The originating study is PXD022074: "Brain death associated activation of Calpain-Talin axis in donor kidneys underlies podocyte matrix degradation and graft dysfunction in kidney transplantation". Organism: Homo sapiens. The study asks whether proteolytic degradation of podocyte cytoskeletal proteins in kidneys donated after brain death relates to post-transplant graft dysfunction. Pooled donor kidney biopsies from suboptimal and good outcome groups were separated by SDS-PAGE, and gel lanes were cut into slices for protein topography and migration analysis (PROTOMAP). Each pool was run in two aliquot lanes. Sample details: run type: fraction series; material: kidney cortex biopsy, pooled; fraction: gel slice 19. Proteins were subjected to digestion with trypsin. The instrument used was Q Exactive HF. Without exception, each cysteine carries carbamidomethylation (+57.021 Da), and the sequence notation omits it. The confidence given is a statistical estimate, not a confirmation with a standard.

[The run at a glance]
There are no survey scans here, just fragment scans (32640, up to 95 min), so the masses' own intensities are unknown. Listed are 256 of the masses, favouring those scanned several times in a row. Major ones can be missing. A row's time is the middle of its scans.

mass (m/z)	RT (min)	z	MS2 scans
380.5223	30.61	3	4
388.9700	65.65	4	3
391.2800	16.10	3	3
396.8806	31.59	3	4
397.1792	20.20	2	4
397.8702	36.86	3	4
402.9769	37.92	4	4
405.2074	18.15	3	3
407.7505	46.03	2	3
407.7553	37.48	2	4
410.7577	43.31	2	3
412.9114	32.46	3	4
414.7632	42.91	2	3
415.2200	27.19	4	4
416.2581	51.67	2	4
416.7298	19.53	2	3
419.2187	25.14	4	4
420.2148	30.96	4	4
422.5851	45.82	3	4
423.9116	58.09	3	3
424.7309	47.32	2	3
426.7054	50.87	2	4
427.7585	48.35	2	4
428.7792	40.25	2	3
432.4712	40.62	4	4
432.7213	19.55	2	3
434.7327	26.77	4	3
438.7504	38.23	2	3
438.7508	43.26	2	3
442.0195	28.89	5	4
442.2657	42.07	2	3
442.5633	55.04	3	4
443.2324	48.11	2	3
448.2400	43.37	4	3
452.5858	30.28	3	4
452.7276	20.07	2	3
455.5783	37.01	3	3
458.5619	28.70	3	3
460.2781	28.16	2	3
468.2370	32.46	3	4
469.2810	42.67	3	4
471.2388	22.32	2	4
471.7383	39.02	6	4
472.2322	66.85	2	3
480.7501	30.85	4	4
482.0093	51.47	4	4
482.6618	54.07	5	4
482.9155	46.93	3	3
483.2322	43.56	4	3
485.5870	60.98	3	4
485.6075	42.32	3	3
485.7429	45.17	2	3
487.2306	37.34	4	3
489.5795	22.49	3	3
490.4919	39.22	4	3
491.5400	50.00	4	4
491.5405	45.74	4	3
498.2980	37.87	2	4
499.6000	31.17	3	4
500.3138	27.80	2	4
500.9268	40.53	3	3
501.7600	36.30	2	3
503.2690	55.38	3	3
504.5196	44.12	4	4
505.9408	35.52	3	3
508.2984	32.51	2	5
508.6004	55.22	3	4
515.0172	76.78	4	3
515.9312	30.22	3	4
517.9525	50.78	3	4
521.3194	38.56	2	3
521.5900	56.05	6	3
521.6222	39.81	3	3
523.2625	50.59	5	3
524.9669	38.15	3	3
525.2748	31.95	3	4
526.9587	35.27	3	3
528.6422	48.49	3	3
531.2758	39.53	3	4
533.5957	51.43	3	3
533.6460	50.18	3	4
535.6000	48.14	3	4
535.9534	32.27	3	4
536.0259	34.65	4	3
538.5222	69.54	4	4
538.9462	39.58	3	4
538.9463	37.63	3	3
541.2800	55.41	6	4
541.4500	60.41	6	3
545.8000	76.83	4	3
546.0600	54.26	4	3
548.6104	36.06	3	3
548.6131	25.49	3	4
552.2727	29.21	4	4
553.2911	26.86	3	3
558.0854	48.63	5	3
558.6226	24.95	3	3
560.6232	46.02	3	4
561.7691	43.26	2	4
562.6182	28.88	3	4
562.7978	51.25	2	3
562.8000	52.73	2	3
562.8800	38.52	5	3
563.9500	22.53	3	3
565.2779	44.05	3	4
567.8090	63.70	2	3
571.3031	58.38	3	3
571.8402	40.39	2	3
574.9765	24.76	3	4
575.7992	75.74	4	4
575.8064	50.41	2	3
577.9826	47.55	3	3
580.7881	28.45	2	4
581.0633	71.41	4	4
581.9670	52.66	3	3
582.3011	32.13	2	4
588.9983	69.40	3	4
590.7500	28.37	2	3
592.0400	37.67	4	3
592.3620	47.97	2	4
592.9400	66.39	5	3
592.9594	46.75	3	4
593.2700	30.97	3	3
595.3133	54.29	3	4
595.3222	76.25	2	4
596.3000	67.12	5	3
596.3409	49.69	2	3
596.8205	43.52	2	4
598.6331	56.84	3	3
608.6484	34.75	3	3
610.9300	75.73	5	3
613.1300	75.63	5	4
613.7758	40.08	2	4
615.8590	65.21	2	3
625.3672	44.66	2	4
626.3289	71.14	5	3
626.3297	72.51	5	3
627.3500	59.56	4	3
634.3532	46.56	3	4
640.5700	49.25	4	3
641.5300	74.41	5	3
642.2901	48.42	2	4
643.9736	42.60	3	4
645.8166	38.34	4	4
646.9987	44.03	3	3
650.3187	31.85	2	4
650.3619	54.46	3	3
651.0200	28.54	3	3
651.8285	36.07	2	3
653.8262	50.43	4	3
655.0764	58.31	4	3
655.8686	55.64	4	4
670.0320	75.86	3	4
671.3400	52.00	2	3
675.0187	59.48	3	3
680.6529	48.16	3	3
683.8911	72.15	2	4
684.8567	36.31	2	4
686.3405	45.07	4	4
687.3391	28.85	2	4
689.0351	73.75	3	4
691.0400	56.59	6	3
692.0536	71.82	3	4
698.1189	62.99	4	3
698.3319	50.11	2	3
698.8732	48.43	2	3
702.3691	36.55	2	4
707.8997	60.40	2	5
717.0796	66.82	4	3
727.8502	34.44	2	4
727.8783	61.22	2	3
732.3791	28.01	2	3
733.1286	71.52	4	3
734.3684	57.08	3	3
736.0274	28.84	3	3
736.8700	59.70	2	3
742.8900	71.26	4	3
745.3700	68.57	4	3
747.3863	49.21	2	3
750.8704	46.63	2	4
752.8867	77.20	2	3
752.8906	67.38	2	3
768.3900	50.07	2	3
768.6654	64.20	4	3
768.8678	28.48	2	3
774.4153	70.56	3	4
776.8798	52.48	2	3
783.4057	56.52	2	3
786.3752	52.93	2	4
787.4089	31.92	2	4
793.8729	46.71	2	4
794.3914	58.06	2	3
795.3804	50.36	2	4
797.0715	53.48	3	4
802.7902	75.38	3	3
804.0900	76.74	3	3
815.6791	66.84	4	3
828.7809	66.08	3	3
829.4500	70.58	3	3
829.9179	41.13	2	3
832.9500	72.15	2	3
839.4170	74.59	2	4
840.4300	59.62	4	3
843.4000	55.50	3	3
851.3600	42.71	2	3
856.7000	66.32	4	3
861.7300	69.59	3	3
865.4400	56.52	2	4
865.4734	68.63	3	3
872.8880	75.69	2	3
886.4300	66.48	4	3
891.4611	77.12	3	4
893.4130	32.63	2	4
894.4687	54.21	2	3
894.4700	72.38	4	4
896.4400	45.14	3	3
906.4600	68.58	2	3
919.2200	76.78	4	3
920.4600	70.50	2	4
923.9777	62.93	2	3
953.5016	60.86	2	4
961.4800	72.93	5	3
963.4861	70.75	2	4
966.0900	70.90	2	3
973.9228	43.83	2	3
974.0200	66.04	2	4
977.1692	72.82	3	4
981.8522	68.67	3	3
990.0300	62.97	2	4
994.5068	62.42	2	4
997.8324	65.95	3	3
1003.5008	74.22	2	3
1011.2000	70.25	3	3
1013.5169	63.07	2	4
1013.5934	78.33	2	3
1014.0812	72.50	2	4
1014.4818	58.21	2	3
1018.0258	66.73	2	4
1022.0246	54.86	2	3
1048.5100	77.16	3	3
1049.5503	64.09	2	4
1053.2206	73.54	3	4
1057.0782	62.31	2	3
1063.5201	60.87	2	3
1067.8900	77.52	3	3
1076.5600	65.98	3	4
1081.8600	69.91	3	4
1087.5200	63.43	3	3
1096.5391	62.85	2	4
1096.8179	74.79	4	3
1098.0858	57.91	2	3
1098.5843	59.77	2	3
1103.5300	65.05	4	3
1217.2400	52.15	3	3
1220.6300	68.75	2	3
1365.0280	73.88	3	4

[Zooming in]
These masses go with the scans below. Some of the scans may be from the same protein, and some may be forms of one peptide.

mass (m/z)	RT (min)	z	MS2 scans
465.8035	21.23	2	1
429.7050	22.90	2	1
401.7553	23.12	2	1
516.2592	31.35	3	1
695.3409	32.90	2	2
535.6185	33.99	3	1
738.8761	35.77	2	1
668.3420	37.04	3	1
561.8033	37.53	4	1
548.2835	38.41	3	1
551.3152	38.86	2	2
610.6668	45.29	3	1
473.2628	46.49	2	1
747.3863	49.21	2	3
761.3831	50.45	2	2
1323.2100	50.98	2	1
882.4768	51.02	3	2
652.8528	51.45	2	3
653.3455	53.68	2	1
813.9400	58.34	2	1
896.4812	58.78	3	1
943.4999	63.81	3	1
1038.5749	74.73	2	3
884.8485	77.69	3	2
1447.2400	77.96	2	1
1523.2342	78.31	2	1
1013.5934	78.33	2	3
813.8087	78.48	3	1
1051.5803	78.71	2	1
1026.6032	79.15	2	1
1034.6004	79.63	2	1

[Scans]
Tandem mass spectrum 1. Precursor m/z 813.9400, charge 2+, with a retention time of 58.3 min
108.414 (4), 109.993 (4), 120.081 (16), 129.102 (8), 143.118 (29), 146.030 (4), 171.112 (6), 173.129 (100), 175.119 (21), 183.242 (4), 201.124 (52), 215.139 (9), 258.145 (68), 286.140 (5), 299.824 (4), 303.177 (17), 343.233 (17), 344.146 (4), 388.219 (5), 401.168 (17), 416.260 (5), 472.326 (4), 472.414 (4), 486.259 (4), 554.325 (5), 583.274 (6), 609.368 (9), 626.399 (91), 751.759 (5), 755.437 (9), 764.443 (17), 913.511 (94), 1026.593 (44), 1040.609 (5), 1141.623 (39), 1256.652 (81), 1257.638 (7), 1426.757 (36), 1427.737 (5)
Likeliest peptide: TVGIDDLTGEPLIQR
Probability correct: 99%
Alternative assignments: none
Source protein: GTP:AMP phosphotransferase AK3, mitochondrial (AK3, Q9UIJ7)
Ion assignments: 143.118 is GI-CO internal, 171.112 is GI internal, 173.129 is a2, 175.119 is y1, 201.124 is b2, 215.139 is LT internal, 258.145 is b3, 286.140 is GID internal, 303.177 is y2, 344.146 is IDD internal, 401.168 is GIDD internal, 416.260 is y3, 486.259 is b5, 583.274 is b6-H2O, 609.368 is y5-NH3, 626.399 is y5, 755.437 is y6, 913.511 is y8, 1026.593 is y9, 1141.623 is y10, 1256.652 is y11, 1426.757 is y13

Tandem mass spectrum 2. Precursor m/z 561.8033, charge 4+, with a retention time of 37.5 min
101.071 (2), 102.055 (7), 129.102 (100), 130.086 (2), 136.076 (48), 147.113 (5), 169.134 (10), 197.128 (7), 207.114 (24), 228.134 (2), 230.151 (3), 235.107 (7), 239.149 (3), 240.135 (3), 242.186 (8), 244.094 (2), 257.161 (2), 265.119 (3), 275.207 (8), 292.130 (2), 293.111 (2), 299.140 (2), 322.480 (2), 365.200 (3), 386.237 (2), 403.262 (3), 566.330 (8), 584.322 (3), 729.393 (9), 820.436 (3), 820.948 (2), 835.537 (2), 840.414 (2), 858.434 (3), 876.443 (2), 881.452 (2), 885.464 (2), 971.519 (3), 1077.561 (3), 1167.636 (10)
Likeliest peptide: LKAYEDQTKPVLEYYQKK
Probability correct: 99%
Alternative assignments: none
Source protein: GTP:AMP phosphotransferase AK3, mitochondrial (AK3, Q9UIJ7)
Ion assignments: 101.071 is immonium Q, 102.055 is immonium E, 129.102 is y1-H2O, 130.086 is y1-NH3, 136.076 is immonium Y, 147.113 is y1, 242.186 is b2, 275.207 is y2, 365.200 is y5^2, 386.237 is y3-NH3, 403.262 is y3, 566.330 is y4, 584.322 is y9^2, 729.393 is y5, 820.436 is y13^2, 858.434 is y6, 876.443 is y14-NH3^2, 971.519 is y7, 1077.561 is b9, 1167.636 is y9

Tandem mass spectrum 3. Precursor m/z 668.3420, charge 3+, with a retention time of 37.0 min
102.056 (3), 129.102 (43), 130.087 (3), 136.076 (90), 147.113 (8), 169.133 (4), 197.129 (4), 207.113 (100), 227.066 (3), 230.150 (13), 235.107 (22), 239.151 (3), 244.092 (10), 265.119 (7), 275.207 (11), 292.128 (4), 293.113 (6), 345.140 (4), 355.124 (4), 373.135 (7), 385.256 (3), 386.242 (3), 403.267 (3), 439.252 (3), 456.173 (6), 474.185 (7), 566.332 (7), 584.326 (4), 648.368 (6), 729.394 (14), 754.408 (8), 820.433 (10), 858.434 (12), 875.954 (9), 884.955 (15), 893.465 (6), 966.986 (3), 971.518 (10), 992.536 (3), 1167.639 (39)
Relative to scan 2, this peptide measures about 241.18 Da lighter. Shared peaks include that scan's y3, y4, y5, y6, y7, y9, y9^2 and y13^2.
Likeliest peptide: AYEDQTKPVLEYYQKK
Probability correct: 99%
Alternative assignments: none
Source protein: GTP:AMP phosphotransferase AK3, mitochondrial (AK3, Q9UIJ7)
Ion assignments: 102.056 is immonium E, 129.102 is y1-H2O, 130.087 is y1-NH3, 136.076 is immonium Y, 147.113 is y1, 169.133 is PV-CO internal, 197.129 is PV internal, 207.113 is a2, 230.150 is TK internal, 235.107 is b2, 244.092 is DQ internal, 265.119 is YE-CO internal, 275.207 is y2, 292.128 is YQ internal, 293.113 is YE internal, 345.140 is DQT internal, 355.124 is EDQ-H2O internal, 373.135 is EDQ internal, 385.256 is y3-H2O, 386.242 is y3-NH3, 403.267 is y3, 439.252 is PVLE internal, 456.173 is EYY internal, 474.185 is EDQT internal, 566.332 is y4, 584.326 is y9^2, 648.368 is y10^2, 729.394 is y5, 754.408 is y12-NH3^2, 820.433 is y13^2, 858.434 is y6, 875.954 is y14-H2O^2, 884.955 is y14^2, 971.518 is y7, 1167.639 is y9

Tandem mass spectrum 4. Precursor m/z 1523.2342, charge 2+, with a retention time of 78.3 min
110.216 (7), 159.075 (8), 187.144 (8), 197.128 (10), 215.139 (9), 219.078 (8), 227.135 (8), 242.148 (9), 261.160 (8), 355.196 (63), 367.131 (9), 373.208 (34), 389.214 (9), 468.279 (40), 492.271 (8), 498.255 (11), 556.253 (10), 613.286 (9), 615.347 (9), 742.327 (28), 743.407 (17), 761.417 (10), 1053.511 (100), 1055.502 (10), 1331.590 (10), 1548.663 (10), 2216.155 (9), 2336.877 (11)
Likeliest peptide: SALTIQFIQSYFVTDYDPTIEDSYTK
Probability correct: 90%
Alternative assignments: none
Source protein: Ras-related protein R-Ras2 (RRAS2, P62070)
Ion assignments: 159.075 is b2, 187.144 is LT-CO internal, 197.128 is LT-H2O internal, 215.139 is LT internal, 242.148 is IQ internal, 261.160 is FI internal, 355.196 is b4-H2O, 373.208 is b4, 468.279 is b5-H2O, 498.255 is y4, 613.286 is y5, 742.327 is y6, 743.407 is b7-H2O, 761.417 is b7, 1053.511 is y9, 1331.590 is y11

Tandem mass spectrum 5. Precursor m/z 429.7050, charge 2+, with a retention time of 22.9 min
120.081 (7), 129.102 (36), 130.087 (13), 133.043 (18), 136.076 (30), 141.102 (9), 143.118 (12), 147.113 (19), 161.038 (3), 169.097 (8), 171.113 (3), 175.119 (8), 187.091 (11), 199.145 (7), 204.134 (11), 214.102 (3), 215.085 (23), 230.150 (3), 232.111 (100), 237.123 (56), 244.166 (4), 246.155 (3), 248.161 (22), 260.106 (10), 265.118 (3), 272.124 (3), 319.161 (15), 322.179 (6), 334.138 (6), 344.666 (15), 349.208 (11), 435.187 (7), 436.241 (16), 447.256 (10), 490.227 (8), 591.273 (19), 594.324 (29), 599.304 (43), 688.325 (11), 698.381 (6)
Likeliest peptide: CVYSTTK
Probability correct: 99%
Alternative assignments: none
Source protein: Dehydrogenase/reductase SDR family member 6 (BDH2, Q9BUT1)
Ion assignments: 129.102 is y1-H2O, 130.087 is y1-NH3, 133.043 is a1, 136.076 is immonium Y, 147.113 is y1, 230.150 is y2-H2O, 232.111 is a2, 248.161 is y2, 260.106 is b2, 349.208 is y3, 436.241 is y4, 599.304 is y5

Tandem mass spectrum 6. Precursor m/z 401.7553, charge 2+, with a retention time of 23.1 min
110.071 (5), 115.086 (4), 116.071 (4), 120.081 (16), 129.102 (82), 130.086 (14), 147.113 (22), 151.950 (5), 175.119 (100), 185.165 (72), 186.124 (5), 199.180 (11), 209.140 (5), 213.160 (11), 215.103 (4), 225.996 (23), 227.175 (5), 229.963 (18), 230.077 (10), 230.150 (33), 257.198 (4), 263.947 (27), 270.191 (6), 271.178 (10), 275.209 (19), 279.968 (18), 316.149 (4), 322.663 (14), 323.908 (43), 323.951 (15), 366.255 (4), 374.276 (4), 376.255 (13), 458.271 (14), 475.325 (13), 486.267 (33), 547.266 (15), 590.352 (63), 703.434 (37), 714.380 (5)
Likeliest peptide: VLDVTKK
Probability correct: 99%
Alternative assignments: none
Source protein: Dehydrogenase/reductase SDR family member 6 (BDH2, Q9BUT1) (or a close relative)
Ion assignments: 129.102 is y1-H2O, 130.086 is y1-NH3, 147.113 is y1, 185.165 is a2, 213.160 is b2, 257.198 is y2-H2O, 275.209 is y2, 316.149 is DVT internal, 376.255 is y3, 475.325 is y4, 590.352 is y5, 703.434 is y6

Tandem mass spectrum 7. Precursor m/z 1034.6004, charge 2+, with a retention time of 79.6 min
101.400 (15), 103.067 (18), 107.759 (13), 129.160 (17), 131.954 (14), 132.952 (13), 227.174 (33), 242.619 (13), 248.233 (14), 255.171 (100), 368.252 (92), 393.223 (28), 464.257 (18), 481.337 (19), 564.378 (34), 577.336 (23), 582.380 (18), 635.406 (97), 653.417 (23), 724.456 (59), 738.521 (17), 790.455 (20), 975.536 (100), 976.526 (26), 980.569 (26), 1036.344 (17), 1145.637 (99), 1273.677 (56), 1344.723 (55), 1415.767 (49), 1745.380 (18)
Likeliest peptide: (ac)-VIILTAAAQGIGQAAALAFAR
Probability correct: 90%
Alternative assignments: none
Source protein: Dehydrogenase/reductase SDR family member 6 (BDH2, Q9BUT1)
Ion assignments: 227.174 is a2, 255.171 is b2, 368.252 is b3, 393.223 is y3, 464.257 is y4, 481.337 is b4, 564.378 is b5-H2O, 577.336 is y5, 582.380 is b5, 635.406 is b6-H2O, 653.417 is b6, 724.456 is b7, 790.455 is y8, 975.536 is y10, 980.569 is b10, 1145.637 is y12, 1273.677 is y13, 1344.723 is y14, 1415.767 is y15

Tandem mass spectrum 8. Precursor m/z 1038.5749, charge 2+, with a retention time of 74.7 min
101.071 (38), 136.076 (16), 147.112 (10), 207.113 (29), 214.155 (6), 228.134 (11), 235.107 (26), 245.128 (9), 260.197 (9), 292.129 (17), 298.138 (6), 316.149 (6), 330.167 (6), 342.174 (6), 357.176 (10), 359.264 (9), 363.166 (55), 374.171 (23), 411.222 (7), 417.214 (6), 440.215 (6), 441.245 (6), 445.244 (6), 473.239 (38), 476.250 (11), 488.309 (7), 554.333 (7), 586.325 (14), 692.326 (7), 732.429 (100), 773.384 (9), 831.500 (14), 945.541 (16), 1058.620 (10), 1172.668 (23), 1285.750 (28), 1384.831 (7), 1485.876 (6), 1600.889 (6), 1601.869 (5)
Likeliest peptide: AYQIDTVINLNVPFEVIK
Probability correct: 99%
Alternative assignments: none
Source protein: GTP:AMP phosphotransferase AK3, mitochondrial (AK3, Q9UIJ7)
Ion assignments: 101.071 is immonium Q, 136.076 is immonium Y, 147.112 is y1, 207.113 is a2, 228.134 is IN internal, 235.107 is b2, 245.128 is PF internal, 260.197 is y2, 292.129 is YQ internal, 298.138 is DTV-H2O internal, 316.149 is DTV internal, 330.167 is IDT internal, 342.174 is NLN internal, 357.176 is QID internal, 359.264 is y3, 363.166 is b3, 374.171 is PFE internal, 441.245 is NLNV internal, 473.239 is VPFE internal, 476.250 is b4, 488.309 is y4, 586.325 is PFEVI internal, 692.326 is b6, 732.429 is y6, 773.384 is b7-H2O, 831.500 is y7, 945.541 is y8, 1058.620 is y9, 1172.668 is y10, 1285.750 is y11, 1384.831 is y12, 1485.876 is y13, 1600.889 is y14

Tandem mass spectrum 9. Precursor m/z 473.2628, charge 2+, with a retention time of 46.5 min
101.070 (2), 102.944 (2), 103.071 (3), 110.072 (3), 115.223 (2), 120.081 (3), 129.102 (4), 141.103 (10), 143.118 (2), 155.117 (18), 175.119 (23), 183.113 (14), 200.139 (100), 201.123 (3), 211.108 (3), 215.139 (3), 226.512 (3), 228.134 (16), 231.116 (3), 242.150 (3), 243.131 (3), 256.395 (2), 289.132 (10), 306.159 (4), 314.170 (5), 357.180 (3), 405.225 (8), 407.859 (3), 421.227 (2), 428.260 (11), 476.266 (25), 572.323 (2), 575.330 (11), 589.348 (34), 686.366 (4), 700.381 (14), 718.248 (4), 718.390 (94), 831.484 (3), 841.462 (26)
Likeliest peptide: NIELAVMR
Probability correct: 99%
Alternative assignments: none
Source protein: Proteasome subunit alpha type-7 (PSMA7, O14818)
Ion assignments: 175.119 is y1, 200.139 is a2, 211.108 is b2-NH3, 215.139 is IE-CO internal, 228.134 is b2, 231.116 is VM internal, 243.131 is IE internal, 289.132 is y2-NH3, 306.159 is y2, 314.170 is ELA internal, 357.180 is b3, 405.225 is y3, 476.266 is y4, 572.323 is y5-NH3, 589.348 is y5, 700.381 is y6-H2O, 718.390 is y6

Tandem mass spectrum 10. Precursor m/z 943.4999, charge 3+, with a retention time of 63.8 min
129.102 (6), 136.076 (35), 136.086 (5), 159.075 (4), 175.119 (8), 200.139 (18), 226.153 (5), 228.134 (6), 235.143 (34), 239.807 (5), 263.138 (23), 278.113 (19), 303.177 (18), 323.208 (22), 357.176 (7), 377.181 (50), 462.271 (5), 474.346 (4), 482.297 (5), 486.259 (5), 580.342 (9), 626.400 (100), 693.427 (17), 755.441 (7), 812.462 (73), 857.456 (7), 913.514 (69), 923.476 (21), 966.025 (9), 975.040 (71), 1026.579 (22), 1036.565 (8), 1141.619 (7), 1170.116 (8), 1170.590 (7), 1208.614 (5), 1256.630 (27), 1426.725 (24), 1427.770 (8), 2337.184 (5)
Relative to scan 1, this peptide measures about 1201.61 Da heavier. The peaks in common include scan 1's y1, y2, y5, y6, y8, y9, y10 and y11.
Likeliest peptide: VYNIEFNPPKTVGIDDLTGEPLIQR
Probability correct: 99%
Alternative assignments: none
Source protein: GTP:AMP phosphotransferase AK3, mitochondrial (AK3, Q9UIJ7)
Ion assignments: 136.076 is immonium Y, 159.075 is TG internal, 175.119 is y1, 200.139 is NI-CO internal, 226.153 is PK internal, 228.134 is NI internal, 235.143 is a2, 263.138 is b2, 278.113 is YN internal, 303.177 is y2, 323.208 is PPK internal, 357.176 is NIE internal, 377.181 is b3, 580.342 is PPKTVG internal, 626.400 is y5, 755.441 is y6, 812.462 is y7, 913.514 is y8, 966.025 is y18-H2O^2, 975.040 is y18^2, 1026.579 is y9, 1141.619 is y10, 1170.116 is y21^2, 1256.630 is y11

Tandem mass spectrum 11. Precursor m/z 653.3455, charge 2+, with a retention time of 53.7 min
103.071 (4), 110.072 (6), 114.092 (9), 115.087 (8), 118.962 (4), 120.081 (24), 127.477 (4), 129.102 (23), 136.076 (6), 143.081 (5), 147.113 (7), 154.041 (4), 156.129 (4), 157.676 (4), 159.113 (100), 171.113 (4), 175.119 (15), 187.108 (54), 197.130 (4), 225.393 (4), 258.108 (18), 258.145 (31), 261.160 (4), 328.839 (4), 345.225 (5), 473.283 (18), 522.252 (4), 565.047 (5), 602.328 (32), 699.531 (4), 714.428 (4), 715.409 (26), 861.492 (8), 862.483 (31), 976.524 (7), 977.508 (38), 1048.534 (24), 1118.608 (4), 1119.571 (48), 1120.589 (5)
Likeliest peptide: SVAADFIQ(deam)QGIR
Probability correct: 98%
Alternative assignments: none
Source protein: Dehydrogenase/reductase SDR family member 6 (BDH2, Q9BUT1)
Ion assignments: 115.087 is AA-CO internal, 120.081 is immonium F, 143.081 is AA internal, 159.113 is a2, 171.113 is VA internal, 175.119 is y1, 187.108 is b2, 258.108 is Q(deam)Q internal, 258.145 is b3, 261.160 is FI internal, 345.225 is y3, 473.283 is y4, 602.328 is y5, 715.409 is y6, 862.483 is y7, 977.508 is y8, 1048.534 is y9, 1119.571 is y10

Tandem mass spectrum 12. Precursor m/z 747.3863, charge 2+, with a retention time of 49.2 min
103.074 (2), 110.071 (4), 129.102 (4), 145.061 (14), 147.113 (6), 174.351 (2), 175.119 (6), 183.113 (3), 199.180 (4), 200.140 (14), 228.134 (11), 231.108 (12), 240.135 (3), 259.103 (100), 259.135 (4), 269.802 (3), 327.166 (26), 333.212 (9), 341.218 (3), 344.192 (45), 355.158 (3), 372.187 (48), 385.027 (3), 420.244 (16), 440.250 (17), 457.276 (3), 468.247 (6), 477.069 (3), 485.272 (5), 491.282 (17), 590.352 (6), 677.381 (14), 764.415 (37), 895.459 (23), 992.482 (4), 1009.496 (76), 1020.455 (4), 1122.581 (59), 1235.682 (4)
Likeliest peptide: SGNIINMSSVASSVK
Probability correct: 99%
Alternative assignments: none
Source protein: Dehydrogenase/reductase SDR family member 6 (BDH2, Q9BUT1)
Ion assignments: 129.102 is y1-H2O, 145.061 is b2, 147.113 is y1, 200.140 is NI-CO internal, 228.134 is NI internal, 231.108 is a3, 259.103 is b3, 333.212 is y3, 341.218 is NII internal, 344.192 is a4, 355.158 is b4-NH3, 372.187 is b4, 420.244 is y4, 457.276 is a5, 468.247 is b5-NH3, 485.272 is b5, 491.282 is y5, 590.352 is y6, 677.381 is y7, 764.415 is y8, 895.459 is y9, 1009.496 is y10, 1122.581 is y11

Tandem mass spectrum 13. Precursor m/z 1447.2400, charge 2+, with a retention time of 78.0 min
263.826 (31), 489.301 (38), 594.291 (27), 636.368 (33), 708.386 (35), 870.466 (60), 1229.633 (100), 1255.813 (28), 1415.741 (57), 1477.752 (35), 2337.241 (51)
Likeliest peptide: GVLETFSGTETNKIWPYVYAFLQTK as its M+1 isotope
Probability correct: 60%
Alternative assignments: anything else - 40%
Source protein: GTP:AMP phosphotransferase AK3, mitochondrial (AK3, Q9UIJ7), if the peptide is right
Ion assignments: 489.301 is y4, 594.291 is PYVYA internal, 636.368 is y5, 870.466 is y7, 1229.633 is y10, 1415.741 is y11, 1477.752 is b14

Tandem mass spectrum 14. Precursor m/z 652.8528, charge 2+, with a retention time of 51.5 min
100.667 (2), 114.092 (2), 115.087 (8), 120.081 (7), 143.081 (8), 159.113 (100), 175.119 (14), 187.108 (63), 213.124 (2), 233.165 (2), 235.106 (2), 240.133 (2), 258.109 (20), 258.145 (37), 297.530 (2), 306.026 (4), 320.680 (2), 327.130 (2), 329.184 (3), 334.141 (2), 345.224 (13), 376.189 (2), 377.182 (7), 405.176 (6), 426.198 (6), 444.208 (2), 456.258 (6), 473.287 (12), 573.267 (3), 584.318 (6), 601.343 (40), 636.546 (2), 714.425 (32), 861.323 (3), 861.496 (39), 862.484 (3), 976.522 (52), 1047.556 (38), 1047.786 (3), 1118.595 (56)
Compared with scan 11, the neutral mass is about 0.99 Da lighter. Shared peaks include that scan's b2, b3, y1, y3 and y4. Shifted by that mass: scan 11's y5 to 601.343, y6 to 714.425, y7 to 861.496, y8 to 976.522, y9 to 1047.556.
Likeliest peptide: SVAADFIQQGIR
Probability correct: 99%
Alternative assignments: none
Source protein: Dehydrogenase/reductase SDR family member 6 (BDH2, Q9BUT1)
Ion assignments: 115.087 is AA-CO internal, 120.081 is immonium F, 143.081 is AA internal, 159.113 is a2, 175.119 is y1, 187.108 is b2, 240.133 is b3-H2O, 258.109 is AAD internal, 258.145 is b3, 329.184 is b4, 334.141 is ADF internal, 345.224 is y3, 376.189 is DFI internal, 405.176 is AADF internal, 426.198 is b5-H2O, 444.208 is b5, 456.258 is y4-NH3, 473.287 is y4, 573.267 is b6-H2O, 584.318 is y5-NH3, 601.343 is y5, 714.425 is y6, 861.496 is y7, 976.522 is y8, 1047.556 is y9, 1118.595 is y10

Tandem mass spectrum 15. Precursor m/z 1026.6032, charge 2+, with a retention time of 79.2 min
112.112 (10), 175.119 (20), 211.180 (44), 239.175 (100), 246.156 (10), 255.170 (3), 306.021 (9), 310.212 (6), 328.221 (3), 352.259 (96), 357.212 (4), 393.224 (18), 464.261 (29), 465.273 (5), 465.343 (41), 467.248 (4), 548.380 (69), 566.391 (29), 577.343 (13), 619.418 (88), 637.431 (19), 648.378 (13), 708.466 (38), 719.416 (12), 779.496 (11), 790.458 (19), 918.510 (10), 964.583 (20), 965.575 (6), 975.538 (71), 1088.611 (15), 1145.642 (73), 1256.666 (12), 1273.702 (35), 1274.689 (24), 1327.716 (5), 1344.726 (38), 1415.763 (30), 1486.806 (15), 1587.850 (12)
Compared with scan 7, the neutral mass is about 15.99 Da lighter. The peaks in common include scan 7's y4, y5, y8, y10, y12, y13, y14 and y15. Moved by the same mass: that scan's b2 to 239.175, b3 to 352.259, b4 to 465.343, b5 to 566.391, b6 to 637.431.
Likeliest peptide: (+26)-VIILTAAAQGIGQAAALAFAR
Probability correct: 90%
Alternative assignments: none
Source protein: Dehydrogenase/reductase SDR family member 6 (BDH2, Q9BUT1)
Ion assignments: 175.119 is y1, 211.180 is a2, 239.175 is b2, 246.156 is y2, 310.212 is ILT-H2O internal, 328.221 is ILT internal, 352.259 is b3, 357.212 is LTAA internal, 393.224 is y3, 464.261 is y4, 465.343 is b4, 548.380 is b5-H2O, 566.391 is b5, 577.343 is y5, 619.418 is b6-H2O, 637.431 is b6, 648.378 is y6, 708.466 is b7, 719.416 is y7, 779.496 is b8, 790.458 is y8, 918.510 is y9, 964.583 is b10, 975.538 is y10, 1088.611 is y11, 1145.642 is y12, 1256.666 is y13-NH3, 1273.702 is y13, 1327.716 is y14-NH3, 1344.726 is y14, 1415.763 is y15, 1486.806 is y16, 1587.850 is y17

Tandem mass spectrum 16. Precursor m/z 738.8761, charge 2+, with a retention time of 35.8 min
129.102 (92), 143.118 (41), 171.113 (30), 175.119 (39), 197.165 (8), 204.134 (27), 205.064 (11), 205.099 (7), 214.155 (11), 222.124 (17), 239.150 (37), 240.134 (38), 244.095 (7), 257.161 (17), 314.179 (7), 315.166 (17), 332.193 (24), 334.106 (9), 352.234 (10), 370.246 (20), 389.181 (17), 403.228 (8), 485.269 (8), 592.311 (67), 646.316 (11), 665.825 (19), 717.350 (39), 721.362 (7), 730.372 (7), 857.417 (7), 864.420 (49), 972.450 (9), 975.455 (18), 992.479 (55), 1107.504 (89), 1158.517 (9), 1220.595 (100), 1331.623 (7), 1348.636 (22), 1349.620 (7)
Likeliest peptide: KQIDQFANEVER
Probability correct: 99%
Alternative assignments: none
Source protein: Dehydrogenase/reductase SDR family member 6 (BDH2, Q9BUT1)
Ion assignments: 175.119 is y1, 239.150 is b2-H2O, 240.134 is b2-NH3, 244.095 is DQ internal, 257.161 is b2, 352.234 is b3-H2O, 370.246 is b3, 403.228 is y3, 485.269 is b4, 646.316 is y5, 665.825 is y11-H2O^2, 717.350 is y6, 730.372 is precursor-NH3^2, 864.420 is y7, 975.455 is y8-NH3, 992.479 is y8, 1107.504 is y9, 1220.595 is y10, 1331.623 is y11-NH3, 1348.636 is y11

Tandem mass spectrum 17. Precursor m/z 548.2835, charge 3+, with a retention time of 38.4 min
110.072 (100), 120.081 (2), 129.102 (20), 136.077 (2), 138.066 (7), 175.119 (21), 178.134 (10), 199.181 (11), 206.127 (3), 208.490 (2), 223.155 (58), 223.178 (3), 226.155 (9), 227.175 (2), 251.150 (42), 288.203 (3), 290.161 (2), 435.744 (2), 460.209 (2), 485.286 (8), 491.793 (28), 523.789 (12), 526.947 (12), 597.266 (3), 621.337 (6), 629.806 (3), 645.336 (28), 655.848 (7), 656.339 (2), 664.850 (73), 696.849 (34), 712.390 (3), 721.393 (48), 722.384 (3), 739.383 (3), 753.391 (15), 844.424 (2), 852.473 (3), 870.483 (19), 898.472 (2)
Likeliest peptide: HLSSGDLLRDNM(ox)LR
Probability correct: 90%
Alternative assignments: none
Source protein: GTP:AMP phosphotransferase AK3, mitochondrial (AK3, Q9UIJ7)
Ion assignments: 110.072 is immonium H, 175.119 is y1, 199.181 is LL-CO internal, 223.155 is a2, 227.175 is LL internal, 251.150 is b2, 288.203 is y2, 485.286 is y4-CH4SO, 491.793 is y8-CH4SO^2, 523.789 is y8^2, 526.947 is precursor-CH4SO^3, 597.266 is b6, 664.850 is y12-CH4SO^2, 696.849 is y12^2, 721.393 is y13-CH4SO^2, 753.391 is y13^2

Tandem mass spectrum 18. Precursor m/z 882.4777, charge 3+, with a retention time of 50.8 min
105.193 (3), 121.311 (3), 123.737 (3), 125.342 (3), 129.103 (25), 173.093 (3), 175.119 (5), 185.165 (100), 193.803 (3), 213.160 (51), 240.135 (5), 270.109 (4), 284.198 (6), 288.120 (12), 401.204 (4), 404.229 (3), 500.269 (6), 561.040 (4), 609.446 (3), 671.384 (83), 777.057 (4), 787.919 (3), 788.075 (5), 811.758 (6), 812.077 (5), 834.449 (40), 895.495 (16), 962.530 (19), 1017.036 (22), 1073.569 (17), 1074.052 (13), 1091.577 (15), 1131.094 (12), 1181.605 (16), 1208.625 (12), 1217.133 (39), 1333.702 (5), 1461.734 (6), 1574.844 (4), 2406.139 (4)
Likeliest peptide: VIATDINESKLQELEKYPGIQTR
Probability correct: 99%
Alternative assignments: none
Source protein: Dehydrogenase/reductase SDR family member 6 (BDH2, Q9BUT1)
Ion assignments: 173.093 is AT internal, 175.119 is y1, 185.165 is a2, 213.160 is b2, 270.109 is ATD-H2O internal, 284.198 is b3, 288.120 is ATD internal, 401.204 is IATD internal, 404.229 is y3, 500.269 is b5, 671.384 is y6, 787.919 is y13^2, 788.075 is y20^3, 811.758 is y21^3, 834.449 is y7, 895.495 is y15^2, 962.530 is y8, 1017.036 is y17^2, 1073.569 is y18^2, 1091.577 is y9, 1131.094 is y19^2, 1181.605 is y20^2, 1208.625 is y21-NH3^2, 1217.133 is y21^2, 1333.702 is y11, 1574.844 is y13

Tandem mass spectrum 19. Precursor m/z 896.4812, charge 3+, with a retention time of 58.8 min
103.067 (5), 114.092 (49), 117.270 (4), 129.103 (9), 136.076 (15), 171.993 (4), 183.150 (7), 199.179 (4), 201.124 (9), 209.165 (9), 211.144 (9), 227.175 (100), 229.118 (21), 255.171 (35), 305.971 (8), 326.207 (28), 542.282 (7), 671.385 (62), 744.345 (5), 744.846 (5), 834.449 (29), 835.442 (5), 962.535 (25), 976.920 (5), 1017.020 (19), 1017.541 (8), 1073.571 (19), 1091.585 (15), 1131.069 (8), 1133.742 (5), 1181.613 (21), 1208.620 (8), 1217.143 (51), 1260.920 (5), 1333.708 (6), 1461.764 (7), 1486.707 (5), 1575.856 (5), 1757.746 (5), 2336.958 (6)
Likeliest peptide: (ac)-VIATDINESKLQELEKYPGIQTR
Probability correct: 30%
Alternative assignments: anything else - 70%
Source protein: Dehydrogenase/reductase SDR family member 6 (BDH2, Q9BUT1), if the peptide is right
Ion assignments: 114.092 is a1, 136.076 is immonium Y, 201.124 is DI-CO internal, 227.175 is a2, 229.118 is DI internal, 255.171 is b2, 326.207 is b3, 542.282 is b5, 671.385 is y6, 834.449 is y7, 962.535 is y8, 1017.020 is y17^2, 1073.571 is y18^2, 1091.585 is y9, 1181.613 is y20^2, 1208.620 is y21-NH3^2, 1217.143 is y21^2, 1333.708 is y11, 1461.764 is y12

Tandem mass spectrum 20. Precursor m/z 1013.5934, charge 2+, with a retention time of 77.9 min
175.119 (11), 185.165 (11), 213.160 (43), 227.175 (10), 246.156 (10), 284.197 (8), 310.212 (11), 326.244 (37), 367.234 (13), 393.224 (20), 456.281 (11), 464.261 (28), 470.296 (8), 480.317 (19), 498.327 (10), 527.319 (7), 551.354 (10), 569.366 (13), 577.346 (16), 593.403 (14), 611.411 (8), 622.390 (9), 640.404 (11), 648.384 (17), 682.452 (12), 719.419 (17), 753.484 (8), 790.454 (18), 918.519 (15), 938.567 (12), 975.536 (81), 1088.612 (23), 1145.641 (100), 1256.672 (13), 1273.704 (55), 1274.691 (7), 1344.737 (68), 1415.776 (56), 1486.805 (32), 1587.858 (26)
Compared with scan 15, this peptide measures about 26.02 Da lighter. Recurring here: scan 15's y10, y11, y12, y13, y14, y15, y16 and y17. Shifted by that mass: that scan's b2 to 213.160, b3 to 326.244, b6 to 611.411, b7 to 682.452, b8 to 753.484.
Likeliest peptide: VIILTAAAQGIGQAAALAFAR
Probability correct: 99%
Alternative assignments: none
Source protein: Dehydrogenase/reductase SDR family member 6 (BDH2, Q9BUT1)
Ion assignments: 175.119 is y1, 185.165 is a2, 213.160 is b2, 227.175 is II internal, 246.156 is y2, 326.244 is b3, 393.224 is y3, 464.261 is y4, 577.346 is y5, 593.403 is b6-H2O, 611.411 is b6, 648.384 is y6, 682.452 is b7, 719.419 is y7, 753.484 is b8, 790.454 is y8, 918.519 is y9, 938.567 is b10, 975.536 is y10, 1088.612 is y11, 1145.641 is y12, 1256.672 is y13-NH3, 1273.704 is y13, 1344.737 is y14, 1415.776 is y15, 1486.805 is y16, 1587.858 is y17

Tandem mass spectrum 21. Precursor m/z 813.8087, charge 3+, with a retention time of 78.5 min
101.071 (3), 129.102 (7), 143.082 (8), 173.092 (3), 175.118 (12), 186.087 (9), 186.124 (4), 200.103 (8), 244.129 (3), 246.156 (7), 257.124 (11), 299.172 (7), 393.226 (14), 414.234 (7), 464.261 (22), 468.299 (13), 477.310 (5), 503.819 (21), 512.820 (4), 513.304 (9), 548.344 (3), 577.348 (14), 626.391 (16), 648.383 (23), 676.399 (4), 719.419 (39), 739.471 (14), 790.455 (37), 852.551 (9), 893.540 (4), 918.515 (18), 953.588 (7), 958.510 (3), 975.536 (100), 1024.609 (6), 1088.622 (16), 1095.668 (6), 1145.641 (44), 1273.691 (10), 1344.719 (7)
Compared with scan 20, the neutral mass is about 413.23 Da heavier. Recurring here: scan 20's y6, y7, y8, y9, y10, y11, y12 and y13. Moved by the same mass: scan 20's b2 to 626.391 (b6 here), b3 to 739.471 (b7 here), b7 to 1095.668 (b11 here).
Likeliest peptide: LDGKVIILTAAAQGIGQAAALAFAR
Probability correct: 99%
Alternative assignments: none
Source protein: Dehydrogenase/reductase SDR family member 6 (BDH2, Q9BUT1)
Ion assignments: 101.071 is immonium Q, 143.082 is AA internal, 173.092 is TA internal, 175.118 is y1, 186.087 is QG internal, 186.124 is GK internal, 200.103 is AQ internal, 244.129 is TAA internal, 246.156 is y2, 257.124 is AQG internal, 299.172 is QGI internal, 393.226 is y3, 414.234 is b4, 464.261 is y4, 468.299 is b9-H2O^2, 477.310 is b9^2, 503.819 is b10-H2O^2, 512.820 is b10^2, 513.304 is b5, 548.344 is b11^2, 577.348 is y5, 626.391 is b6, 648.383 is y6, 676.399 is b14^2, 719.419 is y7, 739.471 is b7, 790.455 is y8, 852.551 is b8, 918.515 is y9, 958.510 is y10-NH3, 975.536 is y10, 1088.622 is y11, 1095.668 is b11, 1145.641 is y12, 1273.691 is y13

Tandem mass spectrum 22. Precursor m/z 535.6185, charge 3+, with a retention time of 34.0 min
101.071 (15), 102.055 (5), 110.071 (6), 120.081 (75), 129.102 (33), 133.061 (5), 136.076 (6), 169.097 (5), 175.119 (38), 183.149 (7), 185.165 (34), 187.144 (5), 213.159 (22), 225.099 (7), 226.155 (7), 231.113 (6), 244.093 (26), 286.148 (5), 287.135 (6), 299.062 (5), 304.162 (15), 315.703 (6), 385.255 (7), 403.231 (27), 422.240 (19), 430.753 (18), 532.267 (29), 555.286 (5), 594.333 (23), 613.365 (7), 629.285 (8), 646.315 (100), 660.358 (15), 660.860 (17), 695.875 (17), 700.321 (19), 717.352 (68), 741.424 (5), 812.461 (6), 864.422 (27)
Against scan 16, this peptide measures about 128.10 Da heavier. The peaks in common include scan 16's y1, y3, y5, y6 and y7. Moved by the same mass: that scan's b2 to 385.255 (b3 here), b4 to 613.365 (b5 here).
Likeliest peptide: KKQIDQFANEVER
Probability correct: 99%
Alternative assignments: none
Source protein: Dehydrogenase/reductase SDR family member 6 (BDH2, Q9BUT1)
Ion assignments: 101.071 is immonium Q, 102.055 is immonium E, 120.081 is immonium F, 129.102 is b2^2, 175.119 is y1, 244.093 is DQ internal, 286.148 is y2-H2O, 287.135 is y2-NH3, 304.162 is y2, 385.255 is b3, 403.231 is y3, 532.267 is y4, 613.365 is b5, 629.285 is y5-NH3, 646.315 is y5, 700.321 is y6-NH3, 717.352 is y6, 741.424 is b6, 864.422 is y7

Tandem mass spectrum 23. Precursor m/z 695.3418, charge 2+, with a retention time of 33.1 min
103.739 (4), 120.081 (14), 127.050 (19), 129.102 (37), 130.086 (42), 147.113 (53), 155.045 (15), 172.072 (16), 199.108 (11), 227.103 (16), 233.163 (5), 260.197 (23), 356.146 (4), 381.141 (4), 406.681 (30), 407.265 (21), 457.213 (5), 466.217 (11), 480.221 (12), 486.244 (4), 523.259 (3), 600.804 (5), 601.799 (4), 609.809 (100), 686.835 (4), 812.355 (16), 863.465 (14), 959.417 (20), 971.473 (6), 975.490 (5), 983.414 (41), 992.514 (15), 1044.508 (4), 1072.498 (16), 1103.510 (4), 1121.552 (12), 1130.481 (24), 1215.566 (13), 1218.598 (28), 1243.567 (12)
Likeliest peptide: GNPEEARNDFLK
Probability correct: 99%
Alternative assignments: none
Source protein: Dehydrogenase/reductase SDR family member 6 (BDH2, Q9BUT1)
Ion assignments: 120.081 is immonium F, 129.102 is y1-H2O, 130.086 is y1-NH3, 147.113 is y1, 155.045 is b2-NH3, 172.072 is b2, 199.108 is PE-CO internal, 227.103 is PE internal, 260.197 is y2, 356.146 is PEE internal, 381.141 is b4-NH3, 407.265 is y3, 457.213 is ARND internal, 600.804 is y10-H2O^2, 609.809 is y10^2, 686.835 is precursor-NH3^2, 863.465 is y7, 975.490 is y8-NH3, 983.414 is b9, 992.514 is y8, 1121.552 is y9, 1130.481 is b10, 1215.566 is a11, 1218.598 is y10, 1243.567 is b11

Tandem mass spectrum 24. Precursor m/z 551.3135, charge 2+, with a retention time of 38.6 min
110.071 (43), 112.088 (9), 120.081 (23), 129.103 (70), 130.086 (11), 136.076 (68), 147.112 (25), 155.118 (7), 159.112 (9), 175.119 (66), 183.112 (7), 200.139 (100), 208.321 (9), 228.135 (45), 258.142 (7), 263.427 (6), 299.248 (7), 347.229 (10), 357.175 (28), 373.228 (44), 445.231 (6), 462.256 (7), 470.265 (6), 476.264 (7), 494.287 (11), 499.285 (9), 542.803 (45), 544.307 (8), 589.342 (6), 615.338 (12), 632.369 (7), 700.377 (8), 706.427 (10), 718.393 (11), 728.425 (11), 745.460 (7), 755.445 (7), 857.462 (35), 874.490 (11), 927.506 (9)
Against scan 9, this peptide measures about 156.10 Da heavier. Shared peaks include that scan's b2, b3 and y1. Shifted by that mass: scan 9's y2 to 462.256 (y3 here), y4 to 632.369 (y5 here), y5 to 745.460 (y6 here), y6 to 874.490 (y7 here).
Likeliest peptide: NIELAVMRR
Probability correct: 99%
Alternative assignments: none
Source protein: Proteasome subunit alpha type-7 (PSMA7, O14818)
Ion assignments: 112.088 is immonium R-NH3, 175.119 is y1, 200.139 is a2, 228.135 is b2, 357.175 is b3, 373.228 is y6^2, 445.231 is y3-NH3, 462.256 is y3, 470.265 is b4, 494.287 is y8^2, 542.803 is precursor-NH3^2, 544.307 is y4-NH3, 615.338 is y5-NH3, 632.369 is y5, 728.425 is y6-NH3, 745.460 is y6, 857.462 is y7-NH3, 874.490 is y7, 927.506 is b8

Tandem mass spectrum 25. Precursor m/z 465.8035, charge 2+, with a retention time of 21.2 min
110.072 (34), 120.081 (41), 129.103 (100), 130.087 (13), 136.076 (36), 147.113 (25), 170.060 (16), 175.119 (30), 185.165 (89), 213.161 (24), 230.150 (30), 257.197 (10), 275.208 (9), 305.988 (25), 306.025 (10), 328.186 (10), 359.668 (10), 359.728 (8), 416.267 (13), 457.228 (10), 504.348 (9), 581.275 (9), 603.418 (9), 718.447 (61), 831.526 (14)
Relative to scan 6, the neutral mass is about 128.10 Da heavier. Recurring here: that scan's b2, y1 and y2. Shifted by that mass: scan 6's y3 to 504.348 (y4 here), y4 to 603.418 (y5 here), y5 to 718.447 (y6 here), y6 to 831.526 (y7 here).
Likeliest peptide: VLDVTKKK
Probability correct: 99%
Alternative assignments: none
Source protein: Dehydrogenase/reductase SDR family member 6 (BDH2, Q9BUT1)
Ion assignments: 129.103 is y1-H2O, 130.087 is y1-NH3, 147.113 is y1, 185.165 is a2, 213.161 is b2, 230.150 is TK internal, 257.197 is y2-H2O, 275.208 is y2, 328.186 is b3, 359.728 is y6^2, 416.267 is y7^2, 504.348 is y4, 603.418 is y5, 718.447 is y6, 831.526 is y7

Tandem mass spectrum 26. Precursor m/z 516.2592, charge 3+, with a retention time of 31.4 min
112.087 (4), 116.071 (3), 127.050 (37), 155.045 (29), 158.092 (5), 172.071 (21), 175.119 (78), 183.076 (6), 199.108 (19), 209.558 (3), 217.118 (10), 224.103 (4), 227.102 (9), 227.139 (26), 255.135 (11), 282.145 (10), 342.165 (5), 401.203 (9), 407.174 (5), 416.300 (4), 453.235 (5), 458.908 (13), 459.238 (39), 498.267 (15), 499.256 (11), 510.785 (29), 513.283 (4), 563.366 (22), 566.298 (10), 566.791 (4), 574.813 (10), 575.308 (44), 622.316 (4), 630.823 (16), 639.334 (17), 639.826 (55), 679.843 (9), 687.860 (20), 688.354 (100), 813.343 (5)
Likeliest peptide: GNPEEARN(deam)DFLKR
Probability correct: 95%
Alternative assignments: none
Source protein: Dehydrogenase/reductase SDR family member 6 (BDH2, Q9BUT1)
Ion assignments: 112.087 is immonium R-NH3, 155.045 is b2-NH3, 158.092 is y1-NH3, 172.071 is b2, 175.119 is y1, 199.108 is PE-CO internal, 227.102 is PE internal, 416.300 is y3, 459.238 is y11^3, 510.785 is y8^2, 563.366 is y4, 566.298 is y9-H2O^2, 566.791 is y9-NH3^2, 575.308 is y9^2, 630.823 is y10-H2O^2, 639.826 is y10^2, 679.843 is y11-NH3^2, 688.354 is y11^2

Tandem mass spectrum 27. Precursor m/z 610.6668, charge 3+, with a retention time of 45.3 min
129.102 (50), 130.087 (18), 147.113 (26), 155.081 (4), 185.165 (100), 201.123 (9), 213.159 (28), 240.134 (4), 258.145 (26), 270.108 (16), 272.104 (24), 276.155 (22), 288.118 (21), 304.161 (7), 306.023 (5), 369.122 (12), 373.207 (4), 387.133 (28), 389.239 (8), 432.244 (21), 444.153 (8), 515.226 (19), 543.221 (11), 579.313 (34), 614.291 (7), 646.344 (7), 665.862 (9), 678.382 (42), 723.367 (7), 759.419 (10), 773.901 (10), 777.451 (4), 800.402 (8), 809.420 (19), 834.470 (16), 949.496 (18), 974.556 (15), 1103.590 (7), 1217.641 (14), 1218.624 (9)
Compared with scan 18, this peptide measures about 815.43 Da lighter. The peaks in common include scan 18's b2. Shifted by that mass, divided by the ion's charge: that scan's y13 to 759.419 (y6 here), y18^2 to 665.862 (y11^2 here), y19^2 to 723.367 (y12^2 here), y20^2 to 773.901 (y13^2 here), y21^2 to 809.420 (y14^2 here).
Likeliest peptide: VIATDINESKLQELEK
Probability correct: 99%
Alternative assignments: none
Source protein: Dehydrogenase/reductase SDR family member 6 (BDH2, Q9BUT1)
Ion assignments: 129.102 is y1-H2O, 130.087 is y1-NH3, 147.113 is y1, 185.165 is a2, 213.159 is b2, 258.145 is y2-H2O, 270.108 is ATD-H2O internal, 276.155 is y2, 288.118 is ATD internal, 389.239 is y3, 646.344 is y5, 665.862 is y11^2, 723.367 is y12^2, 759.419 is y6, 773.901 is y13^2, 800.402 is y14-H2O^2, 809.420 is y14^2, 974.556 is y8, 1103.590 is y9, 1217.641 is y10

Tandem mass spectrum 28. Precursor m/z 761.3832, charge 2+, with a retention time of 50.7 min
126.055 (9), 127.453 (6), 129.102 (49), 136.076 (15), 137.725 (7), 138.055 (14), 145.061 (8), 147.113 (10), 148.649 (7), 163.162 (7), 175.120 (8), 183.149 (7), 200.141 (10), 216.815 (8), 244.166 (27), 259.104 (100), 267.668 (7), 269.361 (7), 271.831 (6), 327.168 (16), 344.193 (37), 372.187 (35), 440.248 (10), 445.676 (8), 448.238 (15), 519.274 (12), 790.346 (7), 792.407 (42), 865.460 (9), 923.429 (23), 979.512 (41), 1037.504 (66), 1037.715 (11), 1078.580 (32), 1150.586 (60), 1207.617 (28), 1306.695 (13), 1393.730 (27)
Likeliest peptide: SGNIINMSSVAS(fo)SVK
Probability correct: 45%
Alternative assignments: SGNIINMSSVASS(fo)VK - 45%
These differ only in where the modification sits.
Source protein: Dehydrogenase/reductase SDR family member 6 (BDH2, Q9BUT1)
Ion assignments, taking the likeliest candidate: 129.102 is y1-H2O, 145.061 is b2, 147.113 is y1, 259.104 is b3, 344.193 is y7-H2O^2, 372.187 is b4, 448.238 is y4, 519.274 is y5, 792.407 is y8, 1037.504 is y10, 1150.586 is y11

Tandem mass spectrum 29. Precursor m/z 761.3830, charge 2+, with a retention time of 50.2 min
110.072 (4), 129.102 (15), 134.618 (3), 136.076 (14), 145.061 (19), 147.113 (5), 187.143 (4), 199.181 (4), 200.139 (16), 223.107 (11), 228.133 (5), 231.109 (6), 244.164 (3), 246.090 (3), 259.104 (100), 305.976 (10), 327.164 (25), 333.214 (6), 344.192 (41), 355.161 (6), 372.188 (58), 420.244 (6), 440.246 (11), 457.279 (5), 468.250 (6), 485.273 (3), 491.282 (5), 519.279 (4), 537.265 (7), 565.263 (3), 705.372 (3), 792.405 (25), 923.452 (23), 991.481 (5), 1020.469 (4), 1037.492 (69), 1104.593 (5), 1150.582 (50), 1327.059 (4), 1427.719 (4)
Relative to scan 12, the neutral mass is about 27.99 Da heavier. Shared peaks include that scan's b2, b3, b4, b5, y1, y3, y4 and y5. Shifted by that mass: scan 12's y7 to 705.372, y8 to 792.405, y9 to 923.452, y10 to 1037.492, y11 to 1150.582.
Likeliest peptide: SGNIINMSS(fo)VASSVK
Probability correct: 80%
Alternative assignments: SGNIINMS(fo)SVASSVK - 5%; anything else - 15%
These differ only in where the modification sits.
Source protein: Dehydrogenase/reductase SDR family member 6 (BDH2, Q9BUT1)
Ion assignments, taking the likeliest candidate: 129.102 is y1-H2O, 145.061 is b2, 147.113 is y1, 200.139 is NI-CO internal, 228.133 is NI internal, 231.109 is a3, 246.090 is NM internal, 259.104 is b3, 333.214 is y3, 344.192 is a4, 355.161 is b4-NH3, 372.188 is b4, 420.244 is y4, 457.279 is a5, 468.250 is b5-NH3, 485.273 is b5, 491.282 is y5, 705.372 is y7, 792.405 is y8, 923.452 is y9, 1020.469 is y10-NH3, 1037.492 is y10, 1150.582 is y11

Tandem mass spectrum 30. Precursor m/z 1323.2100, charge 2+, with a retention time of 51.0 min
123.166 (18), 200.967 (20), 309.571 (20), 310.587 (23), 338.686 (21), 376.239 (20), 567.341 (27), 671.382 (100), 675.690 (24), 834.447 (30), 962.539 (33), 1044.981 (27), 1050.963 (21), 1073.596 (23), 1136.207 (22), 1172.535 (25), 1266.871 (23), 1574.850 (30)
The same neutral mass as scan 18, in a different charge state and at about the same time. Shared peaks include scan 18's y6, y7, y8 and y13.
Likeliest peptide: VIATDINESKLQELEKYPGIQTR
Probability correct: 60%
Alternative assignments: anything else - 40%
Source protein: Dehydrogenase/reductase SDR family member 6 (BDH2, Q9BUT1), if the peptide is right
Ion assignments: 671.382 is y6, 834.447 is y7, 962.539 is y8, 1574.850 is y13

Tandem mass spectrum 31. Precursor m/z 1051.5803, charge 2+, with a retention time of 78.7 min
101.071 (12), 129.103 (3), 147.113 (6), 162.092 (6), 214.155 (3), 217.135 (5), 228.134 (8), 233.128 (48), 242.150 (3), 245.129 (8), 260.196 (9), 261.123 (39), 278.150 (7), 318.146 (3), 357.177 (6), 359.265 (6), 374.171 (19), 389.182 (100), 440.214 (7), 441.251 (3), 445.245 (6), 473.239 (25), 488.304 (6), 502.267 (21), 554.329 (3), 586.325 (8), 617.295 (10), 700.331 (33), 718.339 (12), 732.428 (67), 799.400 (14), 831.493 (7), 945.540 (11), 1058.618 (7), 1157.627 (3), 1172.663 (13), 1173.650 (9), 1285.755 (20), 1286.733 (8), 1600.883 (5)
Compared with scan 8, the neutral mass is about 26.01 Da heavier. The peaks in common include scan 8's y4, y6, y7, y8, y9, y10, y11 and y14. Moved by the same mass: that scan's b2 to 261.123, b3 to 389.182, b4 to 502.267, b6 to 718.339.
Likeliest peptide: (+26)-AYQIDTVINLNVPFEVIK
Probability correct: 90%
Alternative assignments: none
Source protein: GTP:AMP phosphotransferase AK3, mitochondrial (AK3, Q9UIJ7)
Ion assignments: 101.071 is immonium Q, 129.103 is y1-H2O, 147.113 is y1, 214.155 is QI-CO internal, 217.135 is PF-CO internal, 228.134 is IN internal, 233.128 is a2, 242.150 is QI internal, 245.129 is PF internal, 260.196 is y2, 261.123 is b2, 357.177 is QID internal, 359.265 is y3, 374.171 is PFE internal, 389.182 is b3, 473.239 is VPFE internal, 488.304 is y4, 502.267 is b4, 586.325 is PFEVI internal, 617.295 is b5, 700.331 is b6-H2O, 718.339 is b6, 732.428 is y6, 799.400 is b7-H2O, 831.493 is y7, 945.540 is y8, 1058.618 is y9, 1157.627 is b10, 1172.663 is y10, 1285.755 is y11, 1600.883 is y14

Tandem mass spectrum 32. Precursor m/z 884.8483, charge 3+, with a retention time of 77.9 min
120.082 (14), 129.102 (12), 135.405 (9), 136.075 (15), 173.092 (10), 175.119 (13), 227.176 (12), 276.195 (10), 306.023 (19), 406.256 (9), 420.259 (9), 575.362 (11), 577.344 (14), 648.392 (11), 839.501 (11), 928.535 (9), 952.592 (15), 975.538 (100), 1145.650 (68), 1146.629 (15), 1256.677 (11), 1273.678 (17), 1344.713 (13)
Compared with scan 21, this peptide measures about 213.12 Da heavier. Recurring here: that scan's y1, y5, y6, y10, y12 and y13. Shifted by that mass: that scan's b6 to 839.501 (b8 here), b7 to 952.592 (b9 here).
Likeliest peptide: GRLDGKVIILTAAAQGIGQAAALAFAR
Probability correct: 90%
Alternative assignments: none
Source protein: Dehydrogenase/reductase SDR family member 6 (BDH2, Q9BUT1)
Ion assignments: 120.082 is immonium F, 173.092 is TA internal, 175.119 is y1, 227.176 is II internal, 420.259 is b8^2, 575.362 is b11-NH3^2, 577.344 is y5, 648.392 is y6, 839.501 is b8, 952.592 is b9, 975.538 is y10, 1145.650 is y12, 1256.677 is y13-NH3, 1273.678 is y13, 1344.713 is y14

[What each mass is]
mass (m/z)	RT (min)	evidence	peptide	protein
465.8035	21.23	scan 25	VLDVTKKK	BDH2
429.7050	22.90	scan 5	CVYSTTK	BDH2
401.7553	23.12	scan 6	VLDVTKK	BDH2 (or a close relative)
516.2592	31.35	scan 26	GNPEEARN(deam)DFLKR	BDH2
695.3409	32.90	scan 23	GNPEEARNDFLK	BDH2
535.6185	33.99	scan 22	KKQIDQFANEVER	BDH2
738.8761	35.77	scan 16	KQIDQFANEVER	BDH2
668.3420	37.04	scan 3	AYEDQTKPVLEYYQKK	AK3
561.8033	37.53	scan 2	LKAYEDQTKPVLEYYQKK	AK3
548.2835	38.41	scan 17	HLSSGDLLRDNM(ox)LR	AK3
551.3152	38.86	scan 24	NIELAVMRR	PSMA7
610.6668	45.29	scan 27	VIATDINESKLQELEK	BDH2
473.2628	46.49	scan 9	NIELAVMR	PSMA7
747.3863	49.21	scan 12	SGNIINMSSVASSVK	BDH2
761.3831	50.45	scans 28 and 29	SGNIINMSS(fo)VASSVK (site uncertain)	BDH2
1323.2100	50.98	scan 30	VIATDINESKLQELEKYPGIQTR (uncertain)	BDH2, if the peptide is right
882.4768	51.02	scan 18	VIATDINESKLQELEKYPGIQTR	BDH2
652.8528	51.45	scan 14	SVAADFIQQGIR	BDH2
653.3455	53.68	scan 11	SVAADFIQ(deam)QGIR	BDH2
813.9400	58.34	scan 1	TVGIDDLTGEPLIQR	AK3
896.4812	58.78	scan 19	(ac)-VIATDINESKLQELEKYPGIQTR (only a guess)	BDH2, if the peptide is right
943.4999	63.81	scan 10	VYNIEFNPPKTVGIDDLTGEPLIQR	AK3
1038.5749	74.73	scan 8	AYQIDTVINLNVPFEVIK	AK3
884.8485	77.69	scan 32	GRLDGKVIILTAAAQGIGQAAALAFAR	BDH2
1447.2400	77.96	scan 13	GVLETFSGTETNKIWPYVYAFLQTK as its M+1 isotope (uncertain)	AK3, if the peptide is right
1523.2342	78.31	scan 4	SALTIQFIQSYFVTDYDPTIEDSYTK	RRAS2
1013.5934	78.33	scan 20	VIILTAAAQGIGQAAALAFAR	BDH2
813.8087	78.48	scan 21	LDGKVIILTAAAQGIGQAAALAFAR	BDH2
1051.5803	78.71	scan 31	(+26)-AYQIDTVINLNVPFEVIK	AK3
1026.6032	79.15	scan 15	(+26)-VIILTAAAQGIGQAAALAFAR	BDH2
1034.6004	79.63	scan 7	(ac)-VIILTAAAQGIGQAAALAFAR	BDH2

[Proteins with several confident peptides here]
- Scans 1, 2, 3, 8, 10, 17 and 31: 6 peptides of GTP:AMP phosphotransferase AK3, mitochondrial (AK3, Q9UIJ7). These scans cover residues 35-48, 105-122, 137-161 and 173-190 of its 227 residues. Scan 13 may belong here too.
- Scans 5, 6, 7, 11, 12, 14, 15, 16, 18, 20, 21, 22, 23, 25, 26, 27, 28, 29 and 32: 14 peptides of Dehydrogenase/reductase SDR family member 6 (BDH2, Q9BUT1). These scans cover residues 2-28, 33-74, 125-139, 145-151, 160-171 and 193-205 of its 245 residues. 1 of the peptides could also come from a close relative. Scans 19 and 30 may belong here too.
- Scans 9 and 24: 2 peptides of Proteasome subunit alpha type-7 (PSMA7, O14818). These scans cover residues 205-213 of its 248 residues.